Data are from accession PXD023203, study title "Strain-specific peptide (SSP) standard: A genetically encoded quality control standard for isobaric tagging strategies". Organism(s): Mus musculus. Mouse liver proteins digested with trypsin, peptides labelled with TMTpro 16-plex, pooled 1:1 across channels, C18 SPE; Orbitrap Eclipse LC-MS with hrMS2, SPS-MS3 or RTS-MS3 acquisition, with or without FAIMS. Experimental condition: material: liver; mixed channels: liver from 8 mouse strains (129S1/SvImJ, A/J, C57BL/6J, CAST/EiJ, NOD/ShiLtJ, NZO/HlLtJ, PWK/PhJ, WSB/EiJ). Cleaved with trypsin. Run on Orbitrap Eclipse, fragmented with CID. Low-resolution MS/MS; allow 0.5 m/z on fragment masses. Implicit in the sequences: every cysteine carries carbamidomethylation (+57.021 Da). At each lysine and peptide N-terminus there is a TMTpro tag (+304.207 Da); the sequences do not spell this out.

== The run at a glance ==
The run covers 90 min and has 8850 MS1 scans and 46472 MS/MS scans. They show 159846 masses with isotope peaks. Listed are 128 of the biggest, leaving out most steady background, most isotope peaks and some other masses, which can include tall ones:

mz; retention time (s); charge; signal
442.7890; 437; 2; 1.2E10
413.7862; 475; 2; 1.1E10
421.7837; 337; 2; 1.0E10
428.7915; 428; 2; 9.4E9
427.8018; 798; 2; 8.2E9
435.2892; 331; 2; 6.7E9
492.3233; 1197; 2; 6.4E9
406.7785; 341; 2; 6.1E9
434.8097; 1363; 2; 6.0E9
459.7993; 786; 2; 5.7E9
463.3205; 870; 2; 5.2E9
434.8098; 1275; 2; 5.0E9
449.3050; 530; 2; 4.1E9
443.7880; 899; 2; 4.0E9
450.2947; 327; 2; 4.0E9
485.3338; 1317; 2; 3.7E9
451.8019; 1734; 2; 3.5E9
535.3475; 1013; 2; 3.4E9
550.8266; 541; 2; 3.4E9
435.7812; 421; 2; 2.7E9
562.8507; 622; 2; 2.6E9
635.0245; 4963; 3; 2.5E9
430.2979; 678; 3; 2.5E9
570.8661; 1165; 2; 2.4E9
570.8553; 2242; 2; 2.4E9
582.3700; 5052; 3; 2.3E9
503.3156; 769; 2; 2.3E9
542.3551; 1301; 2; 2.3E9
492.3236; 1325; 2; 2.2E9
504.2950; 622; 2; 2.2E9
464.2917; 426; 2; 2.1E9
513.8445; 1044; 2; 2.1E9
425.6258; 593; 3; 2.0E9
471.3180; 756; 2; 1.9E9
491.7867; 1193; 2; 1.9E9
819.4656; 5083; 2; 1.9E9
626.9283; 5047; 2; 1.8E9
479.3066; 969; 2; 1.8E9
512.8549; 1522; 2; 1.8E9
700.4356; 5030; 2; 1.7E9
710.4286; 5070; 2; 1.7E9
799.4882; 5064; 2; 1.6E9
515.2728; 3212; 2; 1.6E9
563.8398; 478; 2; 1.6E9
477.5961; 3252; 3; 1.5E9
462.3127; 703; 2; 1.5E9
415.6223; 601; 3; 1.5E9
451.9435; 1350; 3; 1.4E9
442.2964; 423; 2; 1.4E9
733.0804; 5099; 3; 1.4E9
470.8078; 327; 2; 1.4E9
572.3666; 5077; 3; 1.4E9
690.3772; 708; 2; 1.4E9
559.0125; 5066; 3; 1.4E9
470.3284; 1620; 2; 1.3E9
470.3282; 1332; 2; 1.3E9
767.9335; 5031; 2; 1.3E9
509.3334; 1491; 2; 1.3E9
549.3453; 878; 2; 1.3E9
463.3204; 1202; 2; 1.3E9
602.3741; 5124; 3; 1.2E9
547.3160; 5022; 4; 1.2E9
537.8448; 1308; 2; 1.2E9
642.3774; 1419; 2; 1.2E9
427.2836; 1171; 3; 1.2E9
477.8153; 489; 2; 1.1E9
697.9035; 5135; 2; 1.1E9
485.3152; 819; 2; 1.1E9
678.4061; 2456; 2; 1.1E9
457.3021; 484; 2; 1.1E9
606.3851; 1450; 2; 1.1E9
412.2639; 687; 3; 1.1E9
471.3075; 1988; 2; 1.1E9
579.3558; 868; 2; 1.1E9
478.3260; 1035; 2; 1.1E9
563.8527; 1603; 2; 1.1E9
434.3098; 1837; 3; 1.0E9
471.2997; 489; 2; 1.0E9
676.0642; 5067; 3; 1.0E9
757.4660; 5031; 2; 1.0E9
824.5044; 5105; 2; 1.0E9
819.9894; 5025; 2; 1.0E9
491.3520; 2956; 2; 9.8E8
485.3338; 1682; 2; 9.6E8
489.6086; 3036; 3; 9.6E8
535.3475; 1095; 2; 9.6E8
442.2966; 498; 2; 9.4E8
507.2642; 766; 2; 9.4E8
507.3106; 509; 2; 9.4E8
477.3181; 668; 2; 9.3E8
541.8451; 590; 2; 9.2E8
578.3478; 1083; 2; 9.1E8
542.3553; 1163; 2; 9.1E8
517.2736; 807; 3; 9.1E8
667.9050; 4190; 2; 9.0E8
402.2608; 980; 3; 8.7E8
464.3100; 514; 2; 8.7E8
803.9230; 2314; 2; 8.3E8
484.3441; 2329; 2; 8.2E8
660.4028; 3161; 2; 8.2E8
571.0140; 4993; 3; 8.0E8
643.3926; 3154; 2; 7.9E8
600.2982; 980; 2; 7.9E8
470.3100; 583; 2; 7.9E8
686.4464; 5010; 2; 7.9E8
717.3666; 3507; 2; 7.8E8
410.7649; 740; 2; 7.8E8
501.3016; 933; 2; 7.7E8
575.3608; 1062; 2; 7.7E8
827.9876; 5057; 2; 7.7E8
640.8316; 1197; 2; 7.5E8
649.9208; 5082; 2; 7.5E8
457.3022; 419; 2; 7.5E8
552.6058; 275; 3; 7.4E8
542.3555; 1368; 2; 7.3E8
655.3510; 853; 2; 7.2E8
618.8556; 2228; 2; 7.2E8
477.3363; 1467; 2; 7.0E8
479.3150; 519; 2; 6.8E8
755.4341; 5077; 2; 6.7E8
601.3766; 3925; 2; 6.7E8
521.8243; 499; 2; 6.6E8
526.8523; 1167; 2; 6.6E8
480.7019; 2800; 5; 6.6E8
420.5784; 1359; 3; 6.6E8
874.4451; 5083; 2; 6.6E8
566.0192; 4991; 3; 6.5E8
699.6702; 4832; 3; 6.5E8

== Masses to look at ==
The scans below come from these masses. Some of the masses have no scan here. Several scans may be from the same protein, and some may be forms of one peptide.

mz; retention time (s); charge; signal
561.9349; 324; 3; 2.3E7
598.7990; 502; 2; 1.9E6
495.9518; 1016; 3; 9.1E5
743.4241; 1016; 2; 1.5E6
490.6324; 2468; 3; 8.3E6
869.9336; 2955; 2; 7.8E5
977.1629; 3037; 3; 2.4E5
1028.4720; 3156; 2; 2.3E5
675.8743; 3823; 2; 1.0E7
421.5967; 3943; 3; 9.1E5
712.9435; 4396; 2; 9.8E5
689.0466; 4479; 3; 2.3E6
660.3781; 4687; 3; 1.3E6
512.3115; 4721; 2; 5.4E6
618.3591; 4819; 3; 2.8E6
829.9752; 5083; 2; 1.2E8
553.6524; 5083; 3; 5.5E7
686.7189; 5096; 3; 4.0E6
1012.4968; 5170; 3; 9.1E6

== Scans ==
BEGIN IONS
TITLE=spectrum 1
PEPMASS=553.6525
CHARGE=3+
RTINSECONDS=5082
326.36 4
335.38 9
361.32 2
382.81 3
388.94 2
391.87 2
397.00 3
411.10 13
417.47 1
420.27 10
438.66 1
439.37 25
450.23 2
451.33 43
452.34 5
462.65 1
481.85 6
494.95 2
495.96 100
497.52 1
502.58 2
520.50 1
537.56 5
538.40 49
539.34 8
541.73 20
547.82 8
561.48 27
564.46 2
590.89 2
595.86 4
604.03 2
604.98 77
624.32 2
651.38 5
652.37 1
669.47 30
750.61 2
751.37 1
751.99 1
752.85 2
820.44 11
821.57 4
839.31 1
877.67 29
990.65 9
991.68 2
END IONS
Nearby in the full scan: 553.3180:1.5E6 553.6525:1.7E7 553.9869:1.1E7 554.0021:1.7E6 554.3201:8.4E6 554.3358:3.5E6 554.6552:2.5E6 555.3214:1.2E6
Peak assignments: {"y(3)^2+": 335.38, "y(4)^2+": 391.87, "b(5)^2+": 411.10, "b(1) or y(5)^2+": 420.27, "b(6)^2+": 439.37, "y(1)": 451.33, "y(1) M+1": 452.34, "b(7)^2+": 495.96, "y(2)": 538.40, "precursor-H2O^3+": 547.82, "b(8)^2+": 561.48, "b(9)-H2O^2+": 595.86, "b(9)^2+": 604.98, "b(3)": 624.32, "y(3)-H2O": 651.38, "y(3)-H2O M+1": 652.37, "y(3)": 669.47, "b(5)": 820.44, "b(6)": 877.67, "b(7)": 990.65, "b(7) M+1": 991.68}
ID: DFGPVGIMSK, 99%

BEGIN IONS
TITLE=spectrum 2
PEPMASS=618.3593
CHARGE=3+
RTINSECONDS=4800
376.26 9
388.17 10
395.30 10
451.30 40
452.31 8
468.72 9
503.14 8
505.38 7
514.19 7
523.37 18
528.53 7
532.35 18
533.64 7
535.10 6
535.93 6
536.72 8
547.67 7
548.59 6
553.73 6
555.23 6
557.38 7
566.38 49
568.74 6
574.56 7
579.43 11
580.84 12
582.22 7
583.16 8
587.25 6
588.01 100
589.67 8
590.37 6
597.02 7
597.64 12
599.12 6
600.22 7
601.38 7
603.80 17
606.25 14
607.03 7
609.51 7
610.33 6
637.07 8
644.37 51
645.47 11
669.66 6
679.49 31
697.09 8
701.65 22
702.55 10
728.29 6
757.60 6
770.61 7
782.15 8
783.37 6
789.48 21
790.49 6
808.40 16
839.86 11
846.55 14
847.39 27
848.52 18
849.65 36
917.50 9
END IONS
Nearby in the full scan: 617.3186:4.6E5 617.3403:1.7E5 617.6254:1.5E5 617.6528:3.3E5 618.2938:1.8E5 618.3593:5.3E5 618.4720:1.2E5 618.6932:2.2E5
Peak assignments: {"b(6)^2+": 395.30, "y(1)": 451.30, "y(1) M+1": 452.31, "b(8)^2+": 523.37, "b(3)": 532.35, "y(2)": 566.38, "b(9)^2+": 588.01, "b(4)-H2O": 601.38, "b(10)^2+": 644.37, "y(3)": 679.49, "b(6)": 789.48, "y(4)": 808.40, "b(7)": 917.50}
ID: GAVSAVQQELDK, 99%

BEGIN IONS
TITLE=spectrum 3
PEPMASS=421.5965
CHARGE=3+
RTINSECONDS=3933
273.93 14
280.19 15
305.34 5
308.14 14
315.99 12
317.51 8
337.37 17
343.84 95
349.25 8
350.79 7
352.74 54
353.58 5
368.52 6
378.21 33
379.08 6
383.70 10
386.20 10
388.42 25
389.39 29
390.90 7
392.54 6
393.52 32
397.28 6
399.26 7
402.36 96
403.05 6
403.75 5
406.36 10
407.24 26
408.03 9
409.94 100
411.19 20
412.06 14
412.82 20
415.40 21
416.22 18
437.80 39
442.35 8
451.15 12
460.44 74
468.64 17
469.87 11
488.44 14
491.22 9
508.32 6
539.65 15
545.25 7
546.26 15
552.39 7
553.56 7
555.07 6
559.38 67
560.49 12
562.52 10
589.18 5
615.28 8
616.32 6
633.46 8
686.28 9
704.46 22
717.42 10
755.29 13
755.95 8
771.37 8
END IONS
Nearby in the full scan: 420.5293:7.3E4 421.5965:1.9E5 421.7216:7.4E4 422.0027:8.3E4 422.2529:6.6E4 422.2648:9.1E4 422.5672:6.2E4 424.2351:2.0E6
Peak assignments: {"y(5)^2+": 280.19, "y(6)^2+": 315.99, "b(4)-H2O^2+": 343.84, "b(4)^2+": 352.74, "y(3)": 389.39, "b(5)-H2O^2+": 393.52, "b(5)^2+": 402.36, "b(6)^2+": 437.80, "y(4)": 460.44, "b(7)^2+": 488.44, "b(2)": 546.26, "y(5)": 559.38, "y(5) M+1": 560.49, "b(3)": 633.46, "b(4)": 704.46, "y(7)": 717.42}
ID: IQSAVATLR, 99%

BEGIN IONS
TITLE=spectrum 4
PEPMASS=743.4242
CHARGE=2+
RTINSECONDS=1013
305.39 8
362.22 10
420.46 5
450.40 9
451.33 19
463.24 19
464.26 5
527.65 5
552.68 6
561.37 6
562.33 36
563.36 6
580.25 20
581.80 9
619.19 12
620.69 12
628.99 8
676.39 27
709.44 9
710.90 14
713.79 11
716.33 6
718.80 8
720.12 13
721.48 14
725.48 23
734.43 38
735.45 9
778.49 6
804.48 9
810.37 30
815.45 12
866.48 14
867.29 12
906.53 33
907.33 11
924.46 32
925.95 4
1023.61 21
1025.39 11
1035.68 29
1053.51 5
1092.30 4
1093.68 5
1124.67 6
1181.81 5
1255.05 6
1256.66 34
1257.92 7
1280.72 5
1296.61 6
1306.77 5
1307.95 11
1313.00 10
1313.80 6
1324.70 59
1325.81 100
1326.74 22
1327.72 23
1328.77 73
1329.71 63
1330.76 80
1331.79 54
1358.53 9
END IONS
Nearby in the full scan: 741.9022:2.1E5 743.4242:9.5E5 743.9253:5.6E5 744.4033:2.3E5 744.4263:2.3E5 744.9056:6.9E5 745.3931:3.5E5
Peak assignments: {"b(1)": 362.22, "y(1)": 451.33, "b(2)": 463.24, "b(2) M+1": 464.26, "b(3)": 562.33, "y(2)": 580.25, "b(4)": 676.39, "y(3)": 709.44, "precursor-H2O^2+": 734.43, "y(4)": 810.37, "b(6)": 906.53, "y(5)": 924.46, "y(6)": 1023.61, "y(7)": 1124.67}
ID: GTVNTEEK, 99%

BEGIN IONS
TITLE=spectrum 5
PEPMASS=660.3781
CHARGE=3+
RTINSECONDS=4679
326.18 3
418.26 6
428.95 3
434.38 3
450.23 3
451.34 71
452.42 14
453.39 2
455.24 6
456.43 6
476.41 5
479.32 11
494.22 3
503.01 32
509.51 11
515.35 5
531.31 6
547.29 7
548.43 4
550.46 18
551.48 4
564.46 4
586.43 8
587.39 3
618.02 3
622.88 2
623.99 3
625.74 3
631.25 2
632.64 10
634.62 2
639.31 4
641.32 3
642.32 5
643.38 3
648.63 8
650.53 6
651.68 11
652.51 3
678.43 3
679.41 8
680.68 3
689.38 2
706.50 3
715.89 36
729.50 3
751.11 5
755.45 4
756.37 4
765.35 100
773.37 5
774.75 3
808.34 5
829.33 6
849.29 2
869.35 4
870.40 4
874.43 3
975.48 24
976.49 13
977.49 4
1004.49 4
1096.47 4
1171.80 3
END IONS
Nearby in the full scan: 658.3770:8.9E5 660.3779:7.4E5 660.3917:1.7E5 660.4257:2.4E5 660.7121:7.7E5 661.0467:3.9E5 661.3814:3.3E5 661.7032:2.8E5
Peak assignments: {"y(1)": 451.34, "y(1) M+1": 452.42, "b(6)-H2O^2+": 479.32, "y(6)^2+": 503.01, "b(2)": 547.29, "y(2)": 550.46, "y(2) M+1": 551.48, "y(3)": 679.41, "b(11)^2+": 765.35, "y(4)": 808.34, "b(5)": 874.43, "b(6)": 975.48, "b(6) M+1": 976.49, "y(6)": 1004.49}
ID: EIPETTPVEEVK, 99%

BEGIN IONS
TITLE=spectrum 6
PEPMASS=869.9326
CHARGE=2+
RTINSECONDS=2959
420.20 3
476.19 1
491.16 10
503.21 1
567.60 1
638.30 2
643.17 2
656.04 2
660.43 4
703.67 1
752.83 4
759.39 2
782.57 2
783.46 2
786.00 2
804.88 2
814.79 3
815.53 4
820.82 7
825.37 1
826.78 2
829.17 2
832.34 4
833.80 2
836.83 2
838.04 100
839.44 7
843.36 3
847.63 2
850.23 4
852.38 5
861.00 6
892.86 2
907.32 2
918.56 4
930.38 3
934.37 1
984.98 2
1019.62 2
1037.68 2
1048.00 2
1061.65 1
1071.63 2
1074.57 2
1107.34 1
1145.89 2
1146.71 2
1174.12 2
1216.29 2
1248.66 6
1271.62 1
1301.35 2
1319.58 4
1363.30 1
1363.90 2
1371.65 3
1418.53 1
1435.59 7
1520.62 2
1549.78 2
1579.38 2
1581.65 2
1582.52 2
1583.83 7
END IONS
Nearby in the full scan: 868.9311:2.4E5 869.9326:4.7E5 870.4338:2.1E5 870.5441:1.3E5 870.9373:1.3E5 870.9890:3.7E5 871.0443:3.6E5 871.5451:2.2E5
Peak assignments: {"b(2)": 491.16, "b(5)": 832.34, "precursor-H2O^2+": 861.00, "y(7)": 907.32, "y(10)": 1248.66, "b(10)": 1435.59}
ID: ADIVENQVM(+15.99)DT(+27.99)R, 40%

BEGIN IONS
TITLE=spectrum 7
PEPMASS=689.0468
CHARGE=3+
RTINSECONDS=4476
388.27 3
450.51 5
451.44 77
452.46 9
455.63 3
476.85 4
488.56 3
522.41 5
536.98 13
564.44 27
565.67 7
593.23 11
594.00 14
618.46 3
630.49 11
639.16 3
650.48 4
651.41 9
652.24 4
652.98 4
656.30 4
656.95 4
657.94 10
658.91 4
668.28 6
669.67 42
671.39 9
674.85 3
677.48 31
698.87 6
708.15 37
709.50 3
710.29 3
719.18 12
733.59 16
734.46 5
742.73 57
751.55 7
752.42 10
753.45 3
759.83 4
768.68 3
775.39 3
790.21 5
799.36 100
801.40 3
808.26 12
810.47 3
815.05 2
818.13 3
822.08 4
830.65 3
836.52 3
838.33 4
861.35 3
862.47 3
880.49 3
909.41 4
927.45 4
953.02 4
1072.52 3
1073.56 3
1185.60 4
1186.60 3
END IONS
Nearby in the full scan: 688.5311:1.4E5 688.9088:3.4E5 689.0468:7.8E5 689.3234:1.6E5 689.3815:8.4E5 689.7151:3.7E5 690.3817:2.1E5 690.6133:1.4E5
Peak assignments: {"y(1)": 451.44, "y(1) M+1": 452.46, "b(8)^2+": 536.98, "y(2)": 564.44, "b(4) or b(9)^2+": 593.23, "b(5)": 650.48, "y(3)": 651.41, "y(3) M+1": 652.24, "b(11)^2+ or y(9)^2+": 708.15, "b(12)-H2O^2+": 742.73, "y(4)": 752.42, "y(4) M+1": 753.45, "b(13)^2+": 808.26, "b(6)": 810.47, "y(5)": 880.49, "b(7)": 909.41, "b(8)": 1072.52, "b(9)": 1185.60, "b(9) M+1": 1186.60}
ID: GSGSGCVYLQTSLK, 99%

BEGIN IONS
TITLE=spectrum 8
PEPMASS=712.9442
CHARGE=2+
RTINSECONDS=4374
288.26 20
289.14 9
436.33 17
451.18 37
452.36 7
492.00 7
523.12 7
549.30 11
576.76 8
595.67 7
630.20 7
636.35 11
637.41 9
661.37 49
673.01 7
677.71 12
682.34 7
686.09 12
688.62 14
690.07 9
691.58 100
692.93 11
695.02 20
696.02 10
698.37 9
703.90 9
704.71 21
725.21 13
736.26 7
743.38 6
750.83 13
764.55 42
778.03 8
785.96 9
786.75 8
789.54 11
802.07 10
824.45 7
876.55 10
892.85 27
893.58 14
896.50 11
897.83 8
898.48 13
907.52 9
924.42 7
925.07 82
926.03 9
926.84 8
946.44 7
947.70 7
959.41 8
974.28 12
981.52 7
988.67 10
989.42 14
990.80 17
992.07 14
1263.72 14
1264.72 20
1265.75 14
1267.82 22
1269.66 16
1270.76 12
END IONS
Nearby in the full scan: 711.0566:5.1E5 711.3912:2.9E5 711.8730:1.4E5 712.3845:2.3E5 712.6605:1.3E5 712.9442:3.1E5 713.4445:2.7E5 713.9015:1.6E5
Peak assignments: {"b(1)": 436.33, "y(1)": 451.18, "y(1) M+1": 452.36, "b(2)": 549.30, "b(3)": 636.35, "y(3)": 661.37, "precursor-H2O^2+": 703.90, "a(4)": 736.26, "b(4)": 764.55, "y(4)": 789.54, "y(5)": 876.55, "a(6)": 946.44, "b(6)": 974.28, "y(6)": 989.42}
ID: MLSQPLK, 95%

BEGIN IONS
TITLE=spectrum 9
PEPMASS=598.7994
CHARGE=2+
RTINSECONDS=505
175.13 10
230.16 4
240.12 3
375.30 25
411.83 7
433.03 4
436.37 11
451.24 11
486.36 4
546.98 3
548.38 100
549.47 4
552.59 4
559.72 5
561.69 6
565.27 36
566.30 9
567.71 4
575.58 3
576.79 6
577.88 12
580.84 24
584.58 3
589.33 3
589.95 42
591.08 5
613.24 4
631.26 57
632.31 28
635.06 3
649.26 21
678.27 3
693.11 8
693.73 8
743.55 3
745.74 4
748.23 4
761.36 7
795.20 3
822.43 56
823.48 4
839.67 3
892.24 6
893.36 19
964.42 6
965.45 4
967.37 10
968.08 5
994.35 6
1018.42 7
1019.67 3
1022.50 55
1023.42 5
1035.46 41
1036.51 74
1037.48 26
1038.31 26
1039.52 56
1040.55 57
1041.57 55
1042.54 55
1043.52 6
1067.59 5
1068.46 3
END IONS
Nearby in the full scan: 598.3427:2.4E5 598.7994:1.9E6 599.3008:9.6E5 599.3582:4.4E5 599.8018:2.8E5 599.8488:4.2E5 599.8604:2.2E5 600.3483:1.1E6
Peak assignments: {"y(1)": 175.13, "y(3)": 375.30, "b(1)": 436.37, "b(2)": 565.27, "b(2) M+1": 566.30, "precursor-H2O^2+": 589.95, "y(5)": 632.31, "y(6)": 761.36, "b(4)": 822.43, "b(4) M+1": 823.48, "b(5)": 893.36, "b(6)": 1022.50, "b(6) M+1": 1023.42}
ID: MEQEAER, 80%

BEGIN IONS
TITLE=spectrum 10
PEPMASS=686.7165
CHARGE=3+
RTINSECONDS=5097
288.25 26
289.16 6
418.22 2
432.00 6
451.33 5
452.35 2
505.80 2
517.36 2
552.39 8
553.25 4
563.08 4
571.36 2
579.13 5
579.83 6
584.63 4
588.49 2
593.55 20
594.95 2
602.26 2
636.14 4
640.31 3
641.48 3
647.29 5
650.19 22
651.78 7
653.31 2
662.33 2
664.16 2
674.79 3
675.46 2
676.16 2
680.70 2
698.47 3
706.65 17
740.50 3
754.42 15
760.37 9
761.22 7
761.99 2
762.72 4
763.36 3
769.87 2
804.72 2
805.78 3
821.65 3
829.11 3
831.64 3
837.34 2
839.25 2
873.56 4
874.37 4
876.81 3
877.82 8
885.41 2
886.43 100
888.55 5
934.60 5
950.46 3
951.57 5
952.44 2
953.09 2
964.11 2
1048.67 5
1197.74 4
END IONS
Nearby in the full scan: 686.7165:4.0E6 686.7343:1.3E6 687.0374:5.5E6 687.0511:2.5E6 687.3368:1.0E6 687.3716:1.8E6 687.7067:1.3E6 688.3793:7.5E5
Peak assignments: {"y(2)": 288.25, "y(9)^2+": 563.08, "b(9)^2+": 593.55, "b(10)^2+": 650.19, "b(4)": 675.46, "b(11)^2+": 706.65, "b(12)-NH3^2+ or b(12)-H2O^2+": 754.42, "y(6)": 760.37, "y(7)": 873.56, "b(14)^2+": 886.43, "b(7)": 934.60, "b(8)": 1048.67}
ID: IVTGGSDNHLILMDLR, 99%

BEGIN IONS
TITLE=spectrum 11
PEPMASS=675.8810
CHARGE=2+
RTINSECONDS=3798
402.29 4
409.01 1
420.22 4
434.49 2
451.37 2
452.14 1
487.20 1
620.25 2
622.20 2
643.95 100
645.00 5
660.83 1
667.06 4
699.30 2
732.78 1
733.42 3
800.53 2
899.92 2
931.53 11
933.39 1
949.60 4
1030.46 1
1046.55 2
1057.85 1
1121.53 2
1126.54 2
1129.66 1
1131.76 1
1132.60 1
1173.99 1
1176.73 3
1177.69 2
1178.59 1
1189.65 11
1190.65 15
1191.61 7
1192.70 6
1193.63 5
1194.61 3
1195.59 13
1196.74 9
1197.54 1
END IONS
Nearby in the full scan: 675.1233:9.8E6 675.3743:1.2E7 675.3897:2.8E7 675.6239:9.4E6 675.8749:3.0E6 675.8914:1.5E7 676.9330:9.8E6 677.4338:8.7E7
Peak assignments: {"y(3)": 402.29, "b(1)": 420.22, "precursor-H2O^2+": 667.06, "b(4)": 733.42, "y(8)": 931.53, "b(6)": 949.60, "b(8)": 1176.73, "b(8) M+1": 1177.69}
ID: DSIISEINR, 90%

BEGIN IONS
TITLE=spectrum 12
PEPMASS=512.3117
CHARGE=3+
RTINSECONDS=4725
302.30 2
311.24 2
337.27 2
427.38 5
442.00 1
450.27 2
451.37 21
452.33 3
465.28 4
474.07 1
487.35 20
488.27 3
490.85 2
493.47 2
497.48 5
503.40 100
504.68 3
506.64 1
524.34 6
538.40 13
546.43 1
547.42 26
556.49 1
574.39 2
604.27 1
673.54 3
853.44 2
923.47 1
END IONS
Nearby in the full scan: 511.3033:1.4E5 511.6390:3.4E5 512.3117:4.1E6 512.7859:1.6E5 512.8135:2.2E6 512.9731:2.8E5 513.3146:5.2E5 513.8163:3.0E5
Peak assignments: none
ID: none found

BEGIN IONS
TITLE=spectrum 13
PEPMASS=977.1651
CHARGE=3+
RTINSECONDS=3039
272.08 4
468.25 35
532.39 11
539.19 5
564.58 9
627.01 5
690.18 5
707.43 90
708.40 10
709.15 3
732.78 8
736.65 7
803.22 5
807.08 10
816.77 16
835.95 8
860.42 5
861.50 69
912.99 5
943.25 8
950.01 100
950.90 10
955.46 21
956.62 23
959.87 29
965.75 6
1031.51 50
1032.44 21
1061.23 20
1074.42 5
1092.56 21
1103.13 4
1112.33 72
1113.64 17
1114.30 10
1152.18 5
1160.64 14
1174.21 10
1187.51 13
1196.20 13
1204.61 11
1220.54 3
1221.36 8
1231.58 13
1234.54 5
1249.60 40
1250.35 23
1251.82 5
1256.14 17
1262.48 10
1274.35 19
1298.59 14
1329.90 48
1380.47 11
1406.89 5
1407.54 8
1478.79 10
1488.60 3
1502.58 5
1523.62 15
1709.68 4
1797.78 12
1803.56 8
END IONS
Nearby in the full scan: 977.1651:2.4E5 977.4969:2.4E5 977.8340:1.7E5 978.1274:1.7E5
Peak assignments: {"y(2)": 272.08, "y(4)": 468.25, "y(5)": 539.19, "y(7)": 707.43, "y(7) M+1": 708.40, "y(17)^2+": 816.77, "y(18)-H2O^2+": 835.95, "b(6)": 861.50, "y(20)^2+": 950.01, "b(8)": 1031.51, "b(8) M+1": 1032.44, "y(12)": 1092.56, "b(21)-H2O^2+": 1103.13, "b(21)^2+": 1112.33, "b(22)^2+": 1160.64, "b(23)-H2O^2+ or b(23)-NH3^2+": 1187.51, "b(23)^2+": 1196.20, "y(13)": 1220.54, "b(24)^2+": 1231.58, "b(11)": 1298.59, "b(26)^2+": 1329.90, "b(13)": 1523.62, "b(15)": 1709.68}
ID: DGQQGAIGPP(+15.99)GPQGEQGAEGAPAAPVPR, 35%

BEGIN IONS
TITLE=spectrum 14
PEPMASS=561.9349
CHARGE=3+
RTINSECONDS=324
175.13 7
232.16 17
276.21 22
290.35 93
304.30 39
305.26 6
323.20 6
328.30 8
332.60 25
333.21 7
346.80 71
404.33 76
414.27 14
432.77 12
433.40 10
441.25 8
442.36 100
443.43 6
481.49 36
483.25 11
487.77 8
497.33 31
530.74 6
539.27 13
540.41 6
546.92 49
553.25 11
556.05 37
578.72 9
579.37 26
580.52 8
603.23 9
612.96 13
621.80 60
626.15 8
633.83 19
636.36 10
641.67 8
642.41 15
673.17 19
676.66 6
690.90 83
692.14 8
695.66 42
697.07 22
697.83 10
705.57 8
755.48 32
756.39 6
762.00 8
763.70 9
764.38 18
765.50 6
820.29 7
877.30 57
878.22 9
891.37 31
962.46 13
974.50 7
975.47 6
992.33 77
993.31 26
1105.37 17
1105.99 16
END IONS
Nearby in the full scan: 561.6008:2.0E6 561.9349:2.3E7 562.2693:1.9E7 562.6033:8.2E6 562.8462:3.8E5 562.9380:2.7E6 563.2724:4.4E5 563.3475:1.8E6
Peak assignments: {"y(1)": 175.13, "b(2)^2+": 290.35, "y(2)": 304.30, "b(4)^2+": 404.33, "a(1)": 414.27, "b(5)^2+": 432.77, "b(1)": 442.36, "b(1) M+1": 443.43, "y(8)-H2O^2+": 487.77, "b(6)^2+": 497.33, "y(9)^2+": 553.25, "precursor-H2O^3+": 556.05, "b(2)": 579.37, "b(2) M+1": 580.52, "y(10)-H2O^2+": 612.96, "y(10)^2+": 621.80, "b(8)^2+": 626.15, "b(9)^2+": 690.90, "b(10)^2+": 755.48, "y(6)": 820.29, "y(7)": 877.30, "y(7) M+1": 878.22, "y(8)": 992.33, "y(8) M+1": 993.31, "y(9)": 1105.37}
ID: HHLDGET(+27.99)EEER, 85%

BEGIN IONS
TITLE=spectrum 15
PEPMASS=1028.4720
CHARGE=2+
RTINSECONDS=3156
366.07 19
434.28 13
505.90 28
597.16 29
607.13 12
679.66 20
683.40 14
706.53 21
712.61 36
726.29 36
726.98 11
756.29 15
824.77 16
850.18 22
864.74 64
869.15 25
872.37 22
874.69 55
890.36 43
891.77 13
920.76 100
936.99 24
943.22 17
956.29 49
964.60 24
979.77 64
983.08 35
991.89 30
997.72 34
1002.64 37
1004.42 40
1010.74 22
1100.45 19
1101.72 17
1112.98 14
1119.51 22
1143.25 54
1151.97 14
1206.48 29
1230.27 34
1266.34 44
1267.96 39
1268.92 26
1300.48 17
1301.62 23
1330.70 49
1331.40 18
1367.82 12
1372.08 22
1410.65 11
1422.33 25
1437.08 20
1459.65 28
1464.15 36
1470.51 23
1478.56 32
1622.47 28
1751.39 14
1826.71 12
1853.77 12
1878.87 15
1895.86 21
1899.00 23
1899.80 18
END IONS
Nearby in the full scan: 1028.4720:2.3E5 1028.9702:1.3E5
Peak assignments: {"b(1)": 434.28, "b(2)": 597.16, "b(3)": 726.29, "y(7)": 850.18, "b(5)": 956.29, "y(9)": 1100.45, "b(6)": 1119.51, "b(7)": 1206.48, "y(11)": 1330.70, "y(12)": 1459.65, "y(13)": 1622.47, "a(13)": 1853.77}
ID: EYEVMYSPSCETTR, 99%

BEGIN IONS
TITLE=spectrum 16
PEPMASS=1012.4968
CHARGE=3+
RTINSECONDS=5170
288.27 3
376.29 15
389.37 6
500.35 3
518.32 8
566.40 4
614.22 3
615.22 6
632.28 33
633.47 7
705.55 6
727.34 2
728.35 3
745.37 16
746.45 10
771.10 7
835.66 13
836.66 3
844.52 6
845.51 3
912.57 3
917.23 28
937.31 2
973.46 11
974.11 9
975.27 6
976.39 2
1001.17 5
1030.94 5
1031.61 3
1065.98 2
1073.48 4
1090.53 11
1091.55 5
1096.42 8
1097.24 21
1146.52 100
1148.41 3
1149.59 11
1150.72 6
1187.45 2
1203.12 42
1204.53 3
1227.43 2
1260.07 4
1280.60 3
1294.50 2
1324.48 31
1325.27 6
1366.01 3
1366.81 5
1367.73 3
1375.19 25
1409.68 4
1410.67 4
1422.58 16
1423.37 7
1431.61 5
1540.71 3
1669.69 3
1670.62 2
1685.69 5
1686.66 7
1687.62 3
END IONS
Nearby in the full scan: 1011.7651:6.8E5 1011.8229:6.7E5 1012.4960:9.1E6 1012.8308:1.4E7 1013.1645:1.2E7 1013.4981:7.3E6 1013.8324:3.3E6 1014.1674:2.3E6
Peak assignments: {"y(2)": 288.27, "b(1)": 376.29, "y(3)": 389.37, "y(4)-H2O": 500.35, "y(4)": 518.32, "y(5)-H2O": 614.22, "y(5)": 632.28, "y(5) M+1": 633.47, "y(6)-H2O": 727.34, "y(6)-NH3": 728.35, "y(6)": 745.37, "y(6) M+1": 746.45, "b(12)^2+": 835.66, "y(7)": 844.52, "y(7) M+1": 845.51, "b(13)^2+": 917.23, "b(14)^2+": 973.46, "b(15)^2+": 1030.94, "y(9)-NH3": 1073.48, "y(9)": 1090.53, "y(9) M+1": 1091.55, "b(16)^2+": 1096.42, "b(17)^2+": 1146.52, "b(8)": 1149.59, "b(8) M+1": 1150.72, "b(9)": 1280.60, "b(20)^2+": 1324.48, "y(11)": 1366.81, "y(11) M+1": 1367.73, "b(10)": 1409.68, "b(10) M+1": 1410.67, "b(22)-H2O^2+ or b(22)-NH3^2+": 1422.58, "b(11)": 1540.71, "b(12)": 1669.69, "b(12) M+1": 1670.62}
ID: APPTYDTVMEMEYLDMVLNETLR, 99%

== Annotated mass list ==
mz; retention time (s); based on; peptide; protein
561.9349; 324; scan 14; HHLDGET(+27.99)EEER; Gstm1
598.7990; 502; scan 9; MEQEAER (uncertain); Rbm25, if the peptide is right
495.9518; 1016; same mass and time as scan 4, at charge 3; GTVNTEEK; Rbm25
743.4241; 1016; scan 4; GTVNTEEK; Rbm25
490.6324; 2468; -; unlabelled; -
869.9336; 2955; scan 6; ADIVENQVM(+15.99)DT(+27.99)R (only a guess); Gstm1, if the peptide is right
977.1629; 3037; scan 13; DGQQGAIGPP(+15.99)GPQGEQGAEGAPAAPVPR (only a guess); Emilin1, if the peptide is right
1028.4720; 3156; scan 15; EYEVMYSPSCETTR; Larp4
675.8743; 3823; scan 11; DSIISEINR; Emilin1
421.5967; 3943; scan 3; IQSAVATLR; Shmt1
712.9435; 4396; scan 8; MLSQPLK; Shmt1
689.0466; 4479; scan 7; GSGSGCVYLQTSLK; Pzp
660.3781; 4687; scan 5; EIPETTPVEEVK; Larp4
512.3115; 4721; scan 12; unlabelled; -
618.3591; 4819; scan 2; GAVSAVQQELDK; Metap2
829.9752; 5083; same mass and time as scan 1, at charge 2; DFGPVGIMSK; Cyp3a11
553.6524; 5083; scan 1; DFGPVGIMSK; Cyp3a11
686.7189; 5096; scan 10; IVTGGSDNHLILMDLR; Shmt1
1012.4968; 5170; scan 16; APPTYDTVMEMEYLDMVLNETLR; Cyp3a11 (or a close relative)

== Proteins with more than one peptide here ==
- Scans 1 and 16: 2 peptides of Cytochrome P450 3A11 (Cyp3a11, Q64459). These scans cover residues 107-116 and 344-366 of its 504 residues. 1 of the peptides could also come from a close relative.
- Scans 3, 8 and 10: 3 peptides of Serine hydroxymethyltransferase, cytosolic (Shmt1, P50431). These scans cover residues 15-21, 343-358 and 452-460 of its 478 residues.
- Scans 5 and 15: 2 peptides of La-related protein 4 (Larp4, Q8BWW4). These scans cover residues 63-76 and 201-212 of its 719 residues.